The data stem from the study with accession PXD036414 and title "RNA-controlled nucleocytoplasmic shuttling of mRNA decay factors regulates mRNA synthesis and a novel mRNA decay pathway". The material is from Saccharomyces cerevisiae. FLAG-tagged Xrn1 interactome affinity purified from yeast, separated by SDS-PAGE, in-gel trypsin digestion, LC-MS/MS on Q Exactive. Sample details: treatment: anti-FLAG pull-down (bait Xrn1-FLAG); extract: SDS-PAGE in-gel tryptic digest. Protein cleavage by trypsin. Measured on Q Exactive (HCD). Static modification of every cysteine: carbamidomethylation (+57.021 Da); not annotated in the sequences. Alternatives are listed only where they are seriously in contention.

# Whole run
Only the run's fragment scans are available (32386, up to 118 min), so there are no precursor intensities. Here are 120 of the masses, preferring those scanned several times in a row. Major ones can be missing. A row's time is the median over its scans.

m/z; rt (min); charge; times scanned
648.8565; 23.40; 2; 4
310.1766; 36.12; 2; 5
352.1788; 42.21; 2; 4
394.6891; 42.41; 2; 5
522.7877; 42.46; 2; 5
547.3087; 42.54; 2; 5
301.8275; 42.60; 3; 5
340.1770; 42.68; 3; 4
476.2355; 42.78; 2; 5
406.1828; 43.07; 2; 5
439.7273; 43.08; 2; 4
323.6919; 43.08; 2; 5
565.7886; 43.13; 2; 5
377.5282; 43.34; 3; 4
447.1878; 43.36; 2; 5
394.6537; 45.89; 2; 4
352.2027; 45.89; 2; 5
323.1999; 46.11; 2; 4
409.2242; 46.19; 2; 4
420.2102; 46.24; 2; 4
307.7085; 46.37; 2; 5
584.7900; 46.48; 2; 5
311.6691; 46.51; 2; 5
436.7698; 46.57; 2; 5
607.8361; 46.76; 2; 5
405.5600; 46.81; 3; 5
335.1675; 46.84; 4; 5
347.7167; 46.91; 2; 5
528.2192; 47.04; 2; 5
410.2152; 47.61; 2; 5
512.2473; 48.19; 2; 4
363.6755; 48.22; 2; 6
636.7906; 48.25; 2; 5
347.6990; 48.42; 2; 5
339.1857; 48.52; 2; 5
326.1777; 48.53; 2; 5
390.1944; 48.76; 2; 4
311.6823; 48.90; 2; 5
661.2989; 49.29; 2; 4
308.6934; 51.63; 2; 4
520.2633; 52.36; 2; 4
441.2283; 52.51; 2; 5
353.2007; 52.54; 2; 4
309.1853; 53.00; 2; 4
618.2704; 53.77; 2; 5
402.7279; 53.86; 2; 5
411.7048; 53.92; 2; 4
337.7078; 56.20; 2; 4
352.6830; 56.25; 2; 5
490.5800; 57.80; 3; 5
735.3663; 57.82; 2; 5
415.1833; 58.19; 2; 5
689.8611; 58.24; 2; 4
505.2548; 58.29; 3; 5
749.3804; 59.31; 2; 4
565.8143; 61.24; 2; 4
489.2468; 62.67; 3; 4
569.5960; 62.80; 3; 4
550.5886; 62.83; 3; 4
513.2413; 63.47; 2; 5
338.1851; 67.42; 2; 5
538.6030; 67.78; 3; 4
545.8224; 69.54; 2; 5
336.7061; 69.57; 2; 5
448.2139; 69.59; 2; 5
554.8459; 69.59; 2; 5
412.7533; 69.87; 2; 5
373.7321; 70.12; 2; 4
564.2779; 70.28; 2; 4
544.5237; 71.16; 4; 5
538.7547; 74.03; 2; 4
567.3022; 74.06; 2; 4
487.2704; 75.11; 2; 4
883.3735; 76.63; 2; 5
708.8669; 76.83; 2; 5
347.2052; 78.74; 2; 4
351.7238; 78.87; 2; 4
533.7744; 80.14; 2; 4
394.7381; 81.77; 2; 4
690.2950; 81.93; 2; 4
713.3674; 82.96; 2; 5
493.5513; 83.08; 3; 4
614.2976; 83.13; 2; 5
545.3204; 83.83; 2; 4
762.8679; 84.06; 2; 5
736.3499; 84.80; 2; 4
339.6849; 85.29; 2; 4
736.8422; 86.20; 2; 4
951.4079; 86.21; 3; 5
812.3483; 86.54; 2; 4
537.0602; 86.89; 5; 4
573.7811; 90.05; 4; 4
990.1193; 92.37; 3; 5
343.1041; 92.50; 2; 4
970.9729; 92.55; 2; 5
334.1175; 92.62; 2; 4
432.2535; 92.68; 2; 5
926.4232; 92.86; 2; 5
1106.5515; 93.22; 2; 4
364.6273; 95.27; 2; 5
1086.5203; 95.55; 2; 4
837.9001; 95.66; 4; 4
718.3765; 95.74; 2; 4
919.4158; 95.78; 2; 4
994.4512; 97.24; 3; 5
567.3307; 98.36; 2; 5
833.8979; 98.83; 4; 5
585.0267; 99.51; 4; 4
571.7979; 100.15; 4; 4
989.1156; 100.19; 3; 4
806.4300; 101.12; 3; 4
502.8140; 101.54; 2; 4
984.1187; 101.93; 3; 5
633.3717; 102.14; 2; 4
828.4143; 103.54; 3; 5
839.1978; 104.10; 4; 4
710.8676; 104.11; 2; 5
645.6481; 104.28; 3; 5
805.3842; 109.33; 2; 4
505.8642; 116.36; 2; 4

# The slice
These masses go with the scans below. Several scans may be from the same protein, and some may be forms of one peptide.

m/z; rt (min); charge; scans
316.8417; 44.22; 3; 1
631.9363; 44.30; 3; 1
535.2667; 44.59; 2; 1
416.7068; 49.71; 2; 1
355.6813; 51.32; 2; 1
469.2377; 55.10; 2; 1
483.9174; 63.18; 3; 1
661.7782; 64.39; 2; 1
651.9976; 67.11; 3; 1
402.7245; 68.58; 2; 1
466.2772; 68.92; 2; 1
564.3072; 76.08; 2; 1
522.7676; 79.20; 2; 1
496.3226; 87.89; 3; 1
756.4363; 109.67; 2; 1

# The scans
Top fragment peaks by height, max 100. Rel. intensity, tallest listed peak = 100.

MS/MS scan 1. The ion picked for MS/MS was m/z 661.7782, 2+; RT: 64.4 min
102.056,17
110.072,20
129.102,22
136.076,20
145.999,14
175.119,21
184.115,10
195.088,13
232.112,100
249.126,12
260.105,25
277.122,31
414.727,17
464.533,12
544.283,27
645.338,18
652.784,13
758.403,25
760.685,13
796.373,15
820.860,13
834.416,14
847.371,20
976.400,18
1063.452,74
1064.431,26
Peptide: CVSEWDNEQR
Posterior probability: 90%
Also possible: nothing close
Source protein: E3 ubiquitin-protein ligase RSP5 (RSP5, P39940)
Peak labels: y1 +R (175.12), y6 (847.37), y7 +E (976.40), y8 +S (1063.45), b2 +CV (260.11), a2 (232.11), Imm-E (102.06)

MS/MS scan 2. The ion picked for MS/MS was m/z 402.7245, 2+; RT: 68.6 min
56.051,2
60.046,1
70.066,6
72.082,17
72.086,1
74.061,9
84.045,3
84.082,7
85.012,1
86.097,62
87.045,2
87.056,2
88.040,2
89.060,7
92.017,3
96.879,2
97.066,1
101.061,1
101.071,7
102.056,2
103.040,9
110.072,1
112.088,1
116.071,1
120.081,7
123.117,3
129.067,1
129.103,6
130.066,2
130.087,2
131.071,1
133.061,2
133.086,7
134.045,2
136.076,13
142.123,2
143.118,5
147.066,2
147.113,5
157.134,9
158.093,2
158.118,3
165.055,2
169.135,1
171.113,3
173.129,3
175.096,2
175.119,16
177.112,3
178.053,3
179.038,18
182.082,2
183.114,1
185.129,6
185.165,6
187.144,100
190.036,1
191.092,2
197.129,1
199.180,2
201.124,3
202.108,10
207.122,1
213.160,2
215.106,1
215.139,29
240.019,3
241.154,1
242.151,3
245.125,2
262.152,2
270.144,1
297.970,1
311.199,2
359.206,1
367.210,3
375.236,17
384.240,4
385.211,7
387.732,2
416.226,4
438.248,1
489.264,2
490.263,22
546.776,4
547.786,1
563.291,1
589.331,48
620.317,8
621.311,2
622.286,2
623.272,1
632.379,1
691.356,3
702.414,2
Peptide: LAGFGPSR
Posterior probability: 99%
Also possible: nothing close
Source protein: Ribosome assembly protein 1 (RIA1, P53893)
Peak labels: y1 +R (175.12), y2 +S (262.15), y3 +P (359.21), y4 +G (416.23), y5 +F (563.29), y6 +G (620.32), y7 +A (691.36), b2 +LA (185.13), b3 +G (242.15), y1-NH3 (158.09), y2-NH3 (245.13), a2 (157.13), Imm-S (60.05), Imm-P (70.07), Imm-L/I (86.10), Imm-R-NH3 (112.09), Imm-F (120.08)

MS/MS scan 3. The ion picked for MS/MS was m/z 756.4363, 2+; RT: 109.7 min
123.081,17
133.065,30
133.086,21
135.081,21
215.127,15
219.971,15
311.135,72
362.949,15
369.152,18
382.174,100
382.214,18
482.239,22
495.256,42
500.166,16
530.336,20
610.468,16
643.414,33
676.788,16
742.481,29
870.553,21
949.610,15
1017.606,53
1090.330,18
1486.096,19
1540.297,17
Peptide: [Gln->pyro-Glu]-QQAALFQVIAALQK
Posterior probability: 99%
Also possible: nothing close
Source protein: Protein NRD1 (NRD1, P53617)
Peak labels: y5 (530.34), y6 +I (643.41), y7 +V (742.48), y8 +Q (870.55), y9 +F (1017.61), b3 +[Gln->pyro-Glu]-QQA (311.14), b4 +A (382.17), b5 +L (495.26)

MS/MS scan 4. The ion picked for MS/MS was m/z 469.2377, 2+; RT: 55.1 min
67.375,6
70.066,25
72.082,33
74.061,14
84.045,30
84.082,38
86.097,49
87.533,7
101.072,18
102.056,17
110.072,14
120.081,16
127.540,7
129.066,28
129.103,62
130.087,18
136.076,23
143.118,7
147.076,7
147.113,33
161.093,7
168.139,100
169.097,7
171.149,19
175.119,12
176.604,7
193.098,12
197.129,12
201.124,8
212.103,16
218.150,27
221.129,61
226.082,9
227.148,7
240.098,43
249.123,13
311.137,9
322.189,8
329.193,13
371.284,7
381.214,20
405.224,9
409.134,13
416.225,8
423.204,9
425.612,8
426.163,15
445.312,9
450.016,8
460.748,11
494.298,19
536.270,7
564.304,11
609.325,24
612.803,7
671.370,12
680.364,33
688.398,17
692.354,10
Peptide: EQADIYAK
Posterior probability: 98%
Also possible: nothing close
Source protein: Actin-related protein 7 (ARP7, Q12406)
Peak labels: y1 +K (147.11), y2 +A (218.15), y3 +Y (381.21), y4 +I (494.30), y5 +D (609.33), y6 +A (680.36), y1-H2O (129.10), y1-NH3 (130.09), y2-NH3 (201.12), b2-H2O (240.10), b3-H2O (311.14), b4-H2O (426.16), a1 (102.06), Imm-E-H2O (84.05), Imm-K-NH3 (84.08), Imm-L/I (86.10), Imm-Q (101.07), Imm-Y (136.08)

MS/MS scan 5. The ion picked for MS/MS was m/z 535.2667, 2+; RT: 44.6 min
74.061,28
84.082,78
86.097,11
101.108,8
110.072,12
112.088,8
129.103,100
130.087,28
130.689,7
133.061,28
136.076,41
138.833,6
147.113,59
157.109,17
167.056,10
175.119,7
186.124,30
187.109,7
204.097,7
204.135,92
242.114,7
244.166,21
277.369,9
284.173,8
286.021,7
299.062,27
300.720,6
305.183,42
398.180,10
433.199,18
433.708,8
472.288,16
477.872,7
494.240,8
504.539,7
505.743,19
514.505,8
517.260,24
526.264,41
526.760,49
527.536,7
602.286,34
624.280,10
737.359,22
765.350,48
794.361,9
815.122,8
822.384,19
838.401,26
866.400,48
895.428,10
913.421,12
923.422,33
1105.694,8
Peptide: RPSSSSYTGK
Posterior probability: 99%
Also possible: nothing close
Source protein: Serine/threonine-protein kinase KSP1 (KSP1, P38691)
Peak labels: y1 +K (147.11), y2 +G (204.14), y3 +T (305.18), y9 (913.42), b6 (602.29), b7 +Y (765.35), b8 +T (866.40), b8²⁺ (433.71), b9 +G (923.42), y1-H2O (129.10), y1-NH3 (130.09), y2-H2O (186.12), y2-NH3 (187.11), y9-H2O (895.43), a7 (737.36), a8 (838.40), precursor-H2O²⁺ (526.26), precursor-NH3²⁺ (526.76), Imm-T (74.06), Imm-K-NH3 (84.08), Imm-K (101.11), Imm-R-NH3 (112.09), Imm-Y (136.08)

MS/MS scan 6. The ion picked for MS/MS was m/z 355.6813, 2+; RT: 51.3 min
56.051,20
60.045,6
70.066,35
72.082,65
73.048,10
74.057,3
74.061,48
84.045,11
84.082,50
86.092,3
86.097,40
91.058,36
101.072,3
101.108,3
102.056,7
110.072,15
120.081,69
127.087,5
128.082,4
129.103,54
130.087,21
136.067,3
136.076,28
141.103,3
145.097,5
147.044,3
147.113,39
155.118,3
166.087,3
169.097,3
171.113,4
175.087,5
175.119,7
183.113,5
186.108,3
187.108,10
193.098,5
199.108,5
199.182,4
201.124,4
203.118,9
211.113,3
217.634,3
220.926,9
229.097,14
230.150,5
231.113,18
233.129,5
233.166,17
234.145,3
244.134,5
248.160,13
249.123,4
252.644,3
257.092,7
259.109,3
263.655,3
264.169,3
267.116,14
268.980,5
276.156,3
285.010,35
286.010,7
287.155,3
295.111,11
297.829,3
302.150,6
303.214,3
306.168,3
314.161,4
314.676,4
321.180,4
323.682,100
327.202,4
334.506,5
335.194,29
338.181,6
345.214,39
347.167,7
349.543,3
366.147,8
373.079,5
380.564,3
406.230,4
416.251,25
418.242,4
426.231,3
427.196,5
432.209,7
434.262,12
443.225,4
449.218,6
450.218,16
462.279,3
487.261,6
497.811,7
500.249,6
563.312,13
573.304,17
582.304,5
Peptide: no confident match

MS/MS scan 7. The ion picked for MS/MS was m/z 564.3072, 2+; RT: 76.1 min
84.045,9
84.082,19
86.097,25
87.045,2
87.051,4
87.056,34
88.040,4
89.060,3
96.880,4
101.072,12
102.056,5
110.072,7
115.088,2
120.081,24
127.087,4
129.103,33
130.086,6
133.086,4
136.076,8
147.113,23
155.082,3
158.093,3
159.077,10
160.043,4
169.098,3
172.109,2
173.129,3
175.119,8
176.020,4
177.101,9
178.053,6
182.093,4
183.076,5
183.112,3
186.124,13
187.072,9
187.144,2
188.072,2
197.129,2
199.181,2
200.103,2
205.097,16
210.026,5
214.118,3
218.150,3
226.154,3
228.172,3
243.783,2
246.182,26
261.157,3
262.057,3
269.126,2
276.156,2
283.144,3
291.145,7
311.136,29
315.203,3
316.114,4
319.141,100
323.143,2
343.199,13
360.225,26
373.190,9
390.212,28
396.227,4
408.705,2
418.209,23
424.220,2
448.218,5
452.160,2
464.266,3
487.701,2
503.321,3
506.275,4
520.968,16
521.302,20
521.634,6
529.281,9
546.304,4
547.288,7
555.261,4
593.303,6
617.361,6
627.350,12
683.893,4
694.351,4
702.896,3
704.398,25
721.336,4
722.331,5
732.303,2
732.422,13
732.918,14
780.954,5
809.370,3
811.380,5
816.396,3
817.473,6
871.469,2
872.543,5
Peptide: [Gln->pyro-Glu]-QAQISNITAAK
Posterior probability: 99%
Also possible: nothing close
Source protein: T-complex protein 1 subunit gamma (CCT3, P39077)
Peak labels: y1 +K (147.11), y2 +A (218.15), y5 +ITA (503.32), y6 +N (617.36), y7 +S (704.40), y8 +I (817.47), b2 +[Gln->pyro-Glu]-QA (183.08), b3 +Q (311.14), b4 +I (424.22), y1-H2O (129.10), y1-NH3 (130.09), y9-H2O²⁺ (464.27), a1 (84.05), a2 (155.08), a3 (283.14), a4 (396.23), Imm-K-NH3 (84.08), Imm-L/I (86.10), Imm-N (87.06), Imm-Q (101.07)

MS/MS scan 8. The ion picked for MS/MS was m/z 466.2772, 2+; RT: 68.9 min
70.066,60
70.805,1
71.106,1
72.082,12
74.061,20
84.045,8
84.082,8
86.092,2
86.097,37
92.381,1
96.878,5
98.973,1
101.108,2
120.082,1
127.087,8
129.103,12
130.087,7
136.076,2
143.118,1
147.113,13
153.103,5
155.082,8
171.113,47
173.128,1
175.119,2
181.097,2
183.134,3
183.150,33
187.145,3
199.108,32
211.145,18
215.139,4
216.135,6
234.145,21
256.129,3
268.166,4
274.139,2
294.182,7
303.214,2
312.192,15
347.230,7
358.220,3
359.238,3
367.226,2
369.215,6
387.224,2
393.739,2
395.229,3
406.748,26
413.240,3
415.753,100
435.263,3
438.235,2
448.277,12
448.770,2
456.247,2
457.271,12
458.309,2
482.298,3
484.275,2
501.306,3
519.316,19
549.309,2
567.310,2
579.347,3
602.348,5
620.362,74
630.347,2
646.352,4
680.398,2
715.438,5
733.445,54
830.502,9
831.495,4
Peptide: TIEQLLSK
Posterior probability: 60%
Also possible: nothing close
Source protein: Vacuolar-sorting protein SNF7 (SNF7, P39929), if the peptide is right
Peak labels: y1 +K (147.11), y2 +S (234.15), y3 +L (347.23), y7 (830.50), y7²⁺ (415.75), b2 +TI (215.14), y1-H2O (129.10), y1-NH3 (130.09), y2-H2O (216.14), y7-H2O²⁺ (406.75), b5-H2O (567.31), b6-H2O (680.40), a1 (74.06), a2 (187.15), precursor-H2O²⁺ (457.27), int(IEQL) (484.28), Imm-E-H2O (84.05), Imm-K-NH3 (84.08), Imm-L/I (86.10), Imm-K (101.11)

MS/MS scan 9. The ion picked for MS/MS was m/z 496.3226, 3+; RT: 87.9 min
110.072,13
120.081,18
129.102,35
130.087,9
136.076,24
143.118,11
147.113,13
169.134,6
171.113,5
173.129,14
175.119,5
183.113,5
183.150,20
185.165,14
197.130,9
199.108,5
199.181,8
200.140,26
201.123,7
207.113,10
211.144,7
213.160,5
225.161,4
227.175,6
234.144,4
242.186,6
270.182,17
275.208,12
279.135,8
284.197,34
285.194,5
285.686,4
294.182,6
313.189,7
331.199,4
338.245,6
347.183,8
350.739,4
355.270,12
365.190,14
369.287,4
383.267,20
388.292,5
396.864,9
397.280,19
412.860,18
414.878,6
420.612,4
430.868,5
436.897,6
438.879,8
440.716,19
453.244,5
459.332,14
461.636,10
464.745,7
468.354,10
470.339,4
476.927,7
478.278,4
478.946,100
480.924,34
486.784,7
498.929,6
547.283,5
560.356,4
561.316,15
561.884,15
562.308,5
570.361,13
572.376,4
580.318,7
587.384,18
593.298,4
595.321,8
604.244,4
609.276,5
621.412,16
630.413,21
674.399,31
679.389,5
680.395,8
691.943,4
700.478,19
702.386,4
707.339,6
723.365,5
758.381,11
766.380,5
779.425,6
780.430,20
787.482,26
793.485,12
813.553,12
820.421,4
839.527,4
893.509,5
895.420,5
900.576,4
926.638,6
Peptide: NIHPVIIIQALKK
Posterior probability: 99%
Also possible: nothing close
Source protein: T-complex protein 1 subunit gamma (CCT3, P39077)
Peak labels: y1 +K (147.11), y2 +K (275.21), y3 +L (388.29), y4 +A (459.33), y5 +Q (587.38), y6 +I (700.48), y6²⁺ (350.74), y7 +I (813.55), y8 +I (926.64), y10²⁺ +PV (561.88), y11²⁺ +H (630.41), y11³⁺ (420.61), b3 +NIH (365.19), b5 +PV (561.32), b6 +I (674.40), b7 +I (787.48), b8 +I (900.58), y1-H2O (129.10), y1-NH3 (130.09), y5-NH3 (570.36), y5-NH3²⁺ (285.69), b3-H2O (347.18), a2 (200.14), int(IQA) (313.19), Imm-H (110.07)

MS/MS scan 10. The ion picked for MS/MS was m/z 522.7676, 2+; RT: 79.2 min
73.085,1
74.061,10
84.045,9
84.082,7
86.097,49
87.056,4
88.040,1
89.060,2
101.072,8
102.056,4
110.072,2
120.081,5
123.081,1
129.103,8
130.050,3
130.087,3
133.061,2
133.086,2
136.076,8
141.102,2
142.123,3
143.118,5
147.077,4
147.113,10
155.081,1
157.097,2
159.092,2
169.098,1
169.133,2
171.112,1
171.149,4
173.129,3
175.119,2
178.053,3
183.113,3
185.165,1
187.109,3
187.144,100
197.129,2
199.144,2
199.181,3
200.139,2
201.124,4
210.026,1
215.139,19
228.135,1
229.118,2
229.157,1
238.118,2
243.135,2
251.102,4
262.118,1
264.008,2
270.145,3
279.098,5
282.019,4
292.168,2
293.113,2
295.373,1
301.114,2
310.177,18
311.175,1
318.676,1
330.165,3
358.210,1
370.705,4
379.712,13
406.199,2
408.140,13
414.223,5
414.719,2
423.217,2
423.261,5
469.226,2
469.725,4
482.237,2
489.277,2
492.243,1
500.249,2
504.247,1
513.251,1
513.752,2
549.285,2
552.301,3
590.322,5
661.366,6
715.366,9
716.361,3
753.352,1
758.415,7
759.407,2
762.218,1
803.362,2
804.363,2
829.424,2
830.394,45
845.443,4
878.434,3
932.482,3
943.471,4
Peptide: TLDYEIYK
Posterior probability: 99%
Also possible: nothing close
Source protein: Serine/threonine-protein kinase KSP1 (KSP1, P38691)
Peak labels: y1 +K (147.11), y2 +Y (310.18), y3 +I (423.26), y4 +E (552.30), y5 +Y (715.37), y6 +D (830.39), y7 +L (943.47), b2 +TL (215.14), b3 +D (330.17), y1-H2O (129.10), y1-NH3 (130.09), y2-H2O (292.17), b2-H2O (197.13), a1 (74.06), a2 (187.14), int(LD) (229.12), int(EI) (243.14), int(DY-CO) (251.10), int(DY) (279.10), int(YE) (293.11), int(YEI) (406.20), int(DYE) (408.14), Imm-E-H2O (84.05), Imm-K-NH3 (84.08), Imm-L/I (86.10), Imm-D (88.04), Imm-E (102.06), Imm-Y (136.08)
Probably mixed in: LSSPATLNSR (2+), giving y1 (175.12), b2 (201.12), y4 (489.28), y5 (590.32), y6 (661.37), y7 (758.42), y8 (845.44), y9 (932.48)

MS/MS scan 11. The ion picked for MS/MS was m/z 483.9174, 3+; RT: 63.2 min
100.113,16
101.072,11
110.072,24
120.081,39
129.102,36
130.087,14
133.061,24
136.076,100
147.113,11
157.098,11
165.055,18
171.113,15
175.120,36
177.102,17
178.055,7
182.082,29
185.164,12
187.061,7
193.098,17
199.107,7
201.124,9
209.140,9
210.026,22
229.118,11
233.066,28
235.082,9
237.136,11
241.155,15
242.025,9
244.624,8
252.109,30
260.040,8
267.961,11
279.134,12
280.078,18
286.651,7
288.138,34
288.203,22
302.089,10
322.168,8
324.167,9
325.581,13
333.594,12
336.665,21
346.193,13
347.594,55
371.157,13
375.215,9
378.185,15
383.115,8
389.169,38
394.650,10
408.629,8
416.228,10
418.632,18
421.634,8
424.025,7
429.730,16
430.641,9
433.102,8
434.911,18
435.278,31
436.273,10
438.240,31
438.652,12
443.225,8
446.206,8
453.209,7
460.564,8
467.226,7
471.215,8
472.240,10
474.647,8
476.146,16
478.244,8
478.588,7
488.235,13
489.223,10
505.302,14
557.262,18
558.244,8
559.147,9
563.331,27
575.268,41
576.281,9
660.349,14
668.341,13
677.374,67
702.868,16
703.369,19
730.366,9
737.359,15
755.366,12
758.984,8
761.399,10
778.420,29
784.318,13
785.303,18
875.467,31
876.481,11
Peptide: NHHVSPTNQFLR
Posterior probability: 99%
Also possible: nothing close
Source protein: Serine/threonine-protein kinase KSP1 (KSP1, P38691)
Peak labels: y1 +R (175.12), y2 +L (288.20), y3 +F (435.28), y4 +Q (563.33), y5 +N (677.37), y6 +T (778.42), y7 +P (875.47), y7²⁺ (438.24), y11²⁺ (668.34), b2 +NH (252.11), b3 +H (389.17), b4 +V (488.24), b4²⁺ (244.62), b5 +S (575.27), b5²⁺ (288.14), b6²⁺ +P (336.67), y5-NH3 (660.35), y6-NH3 (761.40), y7-NH3²⁺ (429.73), b2-NH3 (235.08), b3-H2O (371.16), b4-NH3 (471.22), b5-H2O (557.26), b5-NH3 (558.24), b5-H2O²⁺ (279.13), b7-H2O (755.37), b7-H2O²⁺ (378.19), precursor-NH3³⁺ (478.24), int(PT-CO) (171.11), int(PT) (199.11), int(HV-CO) (209.14), int(HV) (237.14), int(HVS) (324.17), Imm-Q (101.07), Imm-H (110.07), Imm-F (120.08)

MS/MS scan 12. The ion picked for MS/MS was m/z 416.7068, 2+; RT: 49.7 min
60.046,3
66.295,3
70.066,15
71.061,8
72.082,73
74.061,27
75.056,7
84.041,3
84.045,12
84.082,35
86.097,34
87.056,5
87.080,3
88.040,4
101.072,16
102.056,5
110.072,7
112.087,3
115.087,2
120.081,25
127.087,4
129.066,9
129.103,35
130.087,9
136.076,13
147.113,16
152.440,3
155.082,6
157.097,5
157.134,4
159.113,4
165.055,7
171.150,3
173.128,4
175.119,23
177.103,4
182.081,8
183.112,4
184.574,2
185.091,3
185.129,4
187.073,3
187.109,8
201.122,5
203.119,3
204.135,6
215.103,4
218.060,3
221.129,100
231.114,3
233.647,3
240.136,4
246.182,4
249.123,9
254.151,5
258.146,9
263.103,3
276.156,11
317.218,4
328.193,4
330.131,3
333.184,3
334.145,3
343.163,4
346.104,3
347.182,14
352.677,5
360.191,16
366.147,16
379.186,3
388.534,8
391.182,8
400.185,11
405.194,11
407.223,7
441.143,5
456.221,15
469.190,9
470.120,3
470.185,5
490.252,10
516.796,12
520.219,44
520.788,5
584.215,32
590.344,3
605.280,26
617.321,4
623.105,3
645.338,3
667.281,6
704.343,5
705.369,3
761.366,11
Peptide: AGVDVDEK
Posterior probability: 99%
Also possible: nothing close
Source protein: Mitochondrial import inner membrane translocase subunit TIM50 (TIM50, Q02776)
Peak labels: y1 +K (147.11), y2 +E (276.16), y3 +D (391.18), y4 +V (490.25), y5 +D (605.28), y6 +V (704.34), y6²⁺ (352.68), y7 +G (761.37), b2 +AG (129.07), b4 +VD (343.16), y1-H2O (129.10), y1-NH3 (130.09), y2-H2O (258.15), a2 (101.07), int(DVD) (330.13), Imm-V (72.08), Imm-E-H2O (84.05), Imm-K-NH3 (84.08), Imm-D (88.04), Imm-E (102.06)

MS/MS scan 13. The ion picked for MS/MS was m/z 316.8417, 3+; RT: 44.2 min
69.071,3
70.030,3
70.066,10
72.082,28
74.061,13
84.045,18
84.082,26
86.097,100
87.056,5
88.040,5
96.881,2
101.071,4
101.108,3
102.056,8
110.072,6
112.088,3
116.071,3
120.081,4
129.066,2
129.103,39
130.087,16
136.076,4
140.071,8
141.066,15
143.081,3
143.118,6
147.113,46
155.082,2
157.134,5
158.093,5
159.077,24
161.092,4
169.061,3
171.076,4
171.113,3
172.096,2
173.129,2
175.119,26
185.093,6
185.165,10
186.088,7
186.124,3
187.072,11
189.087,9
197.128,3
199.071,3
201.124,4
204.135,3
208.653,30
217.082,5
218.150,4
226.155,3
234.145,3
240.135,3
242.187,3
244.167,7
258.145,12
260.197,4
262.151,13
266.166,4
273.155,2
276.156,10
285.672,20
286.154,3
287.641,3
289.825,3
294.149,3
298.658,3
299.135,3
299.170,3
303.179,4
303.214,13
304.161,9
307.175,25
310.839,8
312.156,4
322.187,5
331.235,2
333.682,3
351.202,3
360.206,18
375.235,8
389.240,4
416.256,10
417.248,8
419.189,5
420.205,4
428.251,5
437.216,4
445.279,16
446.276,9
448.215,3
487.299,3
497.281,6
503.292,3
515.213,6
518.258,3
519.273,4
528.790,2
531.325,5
Peptide: QTSTDIKR
Posterior probability: 95%
Also possible: nothing close
Source protein: Mitochondrial import inner membrane translocase subunit TIM50 (TIM50, Q02776)
Peak labels: y1 +R (175.12), y2 +K (303.21), y3²⁺ +I (208.65), y4 +D (531.33), y4²⁺ (266.17), y6²⁺ +ST (360.21), y1-NH3 (158.09), y6-H2O²⁺ (351.20), b3-H2O (299.14), b5-H2O (515.21), a1 (101.07), precursor-H2O³⁺ (310.84), Imm-T (74.06), Imm-Q-NH3 (84.05), Imm-K-NH3 (84.08), Imm-L/I (86.10), Imm-D (88.04), Imm-K (101.11), Imm-R-NH3 (112.09)

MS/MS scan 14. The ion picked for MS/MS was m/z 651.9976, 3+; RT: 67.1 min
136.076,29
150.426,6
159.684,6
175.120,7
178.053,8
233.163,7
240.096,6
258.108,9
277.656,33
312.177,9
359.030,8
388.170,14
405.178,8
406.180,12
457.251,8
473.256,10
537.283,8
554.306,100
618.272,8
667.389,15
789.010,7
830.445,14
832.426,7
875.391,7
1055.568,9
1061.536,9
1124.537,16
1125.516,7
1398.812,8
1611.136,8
Peptide: GSTTTVQHSPGAYIPPNAR
Posterior probability: 90%
Also possible: nothing close
Source protein: Serine/threonine-protein kinase KSP1 (KSP1, P38691)
Peak labels: y1 +R (175.12), y4 +PNA (457.25), y5 +P (554.31), y5²⁺ (277.66), y6 +I (667.39), y7 +Y (830.45), y10 +PGA (1055.57), b12 (1124.54), y5-NH3 (537.28), Imm-Y (136.08)

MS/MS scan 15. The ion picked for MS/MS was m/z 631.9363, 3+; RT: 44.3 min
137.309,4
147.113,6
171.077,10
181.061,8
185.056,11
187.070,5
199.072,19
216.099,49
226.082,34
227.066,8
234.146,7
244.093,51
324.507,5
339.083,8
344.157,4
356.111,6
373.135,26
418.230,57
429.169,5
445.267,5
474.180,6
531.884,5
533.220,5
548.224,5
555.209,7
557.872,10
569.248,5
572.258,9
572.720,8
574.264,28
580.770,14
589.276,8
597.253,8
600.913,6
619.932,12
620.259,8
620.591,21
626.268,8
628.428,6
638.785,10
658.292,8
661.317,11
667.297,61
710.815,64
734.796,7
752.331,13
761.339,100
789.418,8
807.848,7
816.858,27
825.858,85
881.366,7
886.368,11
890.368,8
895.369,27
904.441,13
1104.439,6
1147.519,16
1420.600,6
Peptide: NEETSGEGGEDKNEPSSK
Posterior probability: 99%
Also possible: nothing close
Source protein: Mitochondrial import inner membrane translocase subunit TIM50 (TIM50, Q02776)
Peak labels: y1 +K (147.11), y2 +S (234.15), y4 +PS (418.23), y6 +NE (661.32), y7 +K (789.42), y8 +D (904.44), y11 +GGE (1147.52), y11²⁺ (574.26), y12²⁺ +E (638.79), y13²⁺ +G (667.30), y14 +S (1420.60), y14²⁺ (710.82), y15²⁺ +T (761.34), y16²⁺ +E (825.86), y17²⁺ +E (890.37), b2 +NE (244.09), b3 +E (373.14), b4 +T (474.18), y13-H2O²⁺ (658.29), y15-H2O²⁺ (752.33), y16-H2O²⁺ (816.86), y17-H2O²⁺ (881.37), b2-H2O (226.08), b2-NH3 (227.07), b3-NH3 (356.11), a2 (216.10), precursor-NH3³⁺ (626.27), int(GE) (187.07)

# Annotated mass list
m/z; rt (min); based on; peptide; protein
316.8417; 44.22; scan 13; QTSTDIKR; TIM50
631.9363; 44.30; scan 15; NEETSGEGGEDKNEPSSK; TIM50
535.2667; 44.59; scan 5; RPSSSSYTGK; KSP1
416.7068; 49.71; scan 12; AGVDVDEK; TIM50
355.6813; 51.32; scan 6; unknown; -
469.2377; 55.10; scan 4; EQADIYAK; ARP7
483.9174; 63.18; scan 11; NHHVSPTNQFLR; KSP1
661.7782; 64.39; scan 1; CVSEWDNEQR; RSP5
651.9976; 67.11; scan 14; GSTTTVQHSPGAYIPPNAR; KSP1
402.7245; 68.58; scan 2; LAGFGPSR; RIA1
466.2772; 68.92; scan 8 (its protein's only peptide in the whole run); TIEQLLSK (uncertain); SNF7, if the peptide is right (rests on one peptide)
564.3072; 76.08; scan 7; [Gln->pyro-Glu]-QAQISNITAAK; CCT3
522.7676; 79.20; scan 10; TLDYEIYK; KSP1
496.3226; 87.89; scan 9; NIHPVIIIQALKK; CCT3
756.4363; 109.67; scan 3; [Gln->pyro-Glu]-QQAALFQVIAALQK; NRD1

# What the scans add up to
- Scans 5, 10, 11 and 14: 4 peptides of Serine/threonine-protein kinase KSP1 (KSP1, P38691). These scans cover residues 2-9, 589-598 and 623-653 of its 1029 residues.
- Scans 7 and 9: 2 peptides of T-complex protein 1 subunit gamma (CCT3, P39077). These scans cover residues 19-29 and 115-127 of its 534 residues.
- Scans 12, 13 and 15: 3 peptides of Mitochondrial import inner membrane translocase subunit TIM50 (TIM50, Q02776). These scans cover residues 64-71, 76-93 and 102-109 of its 476 residues.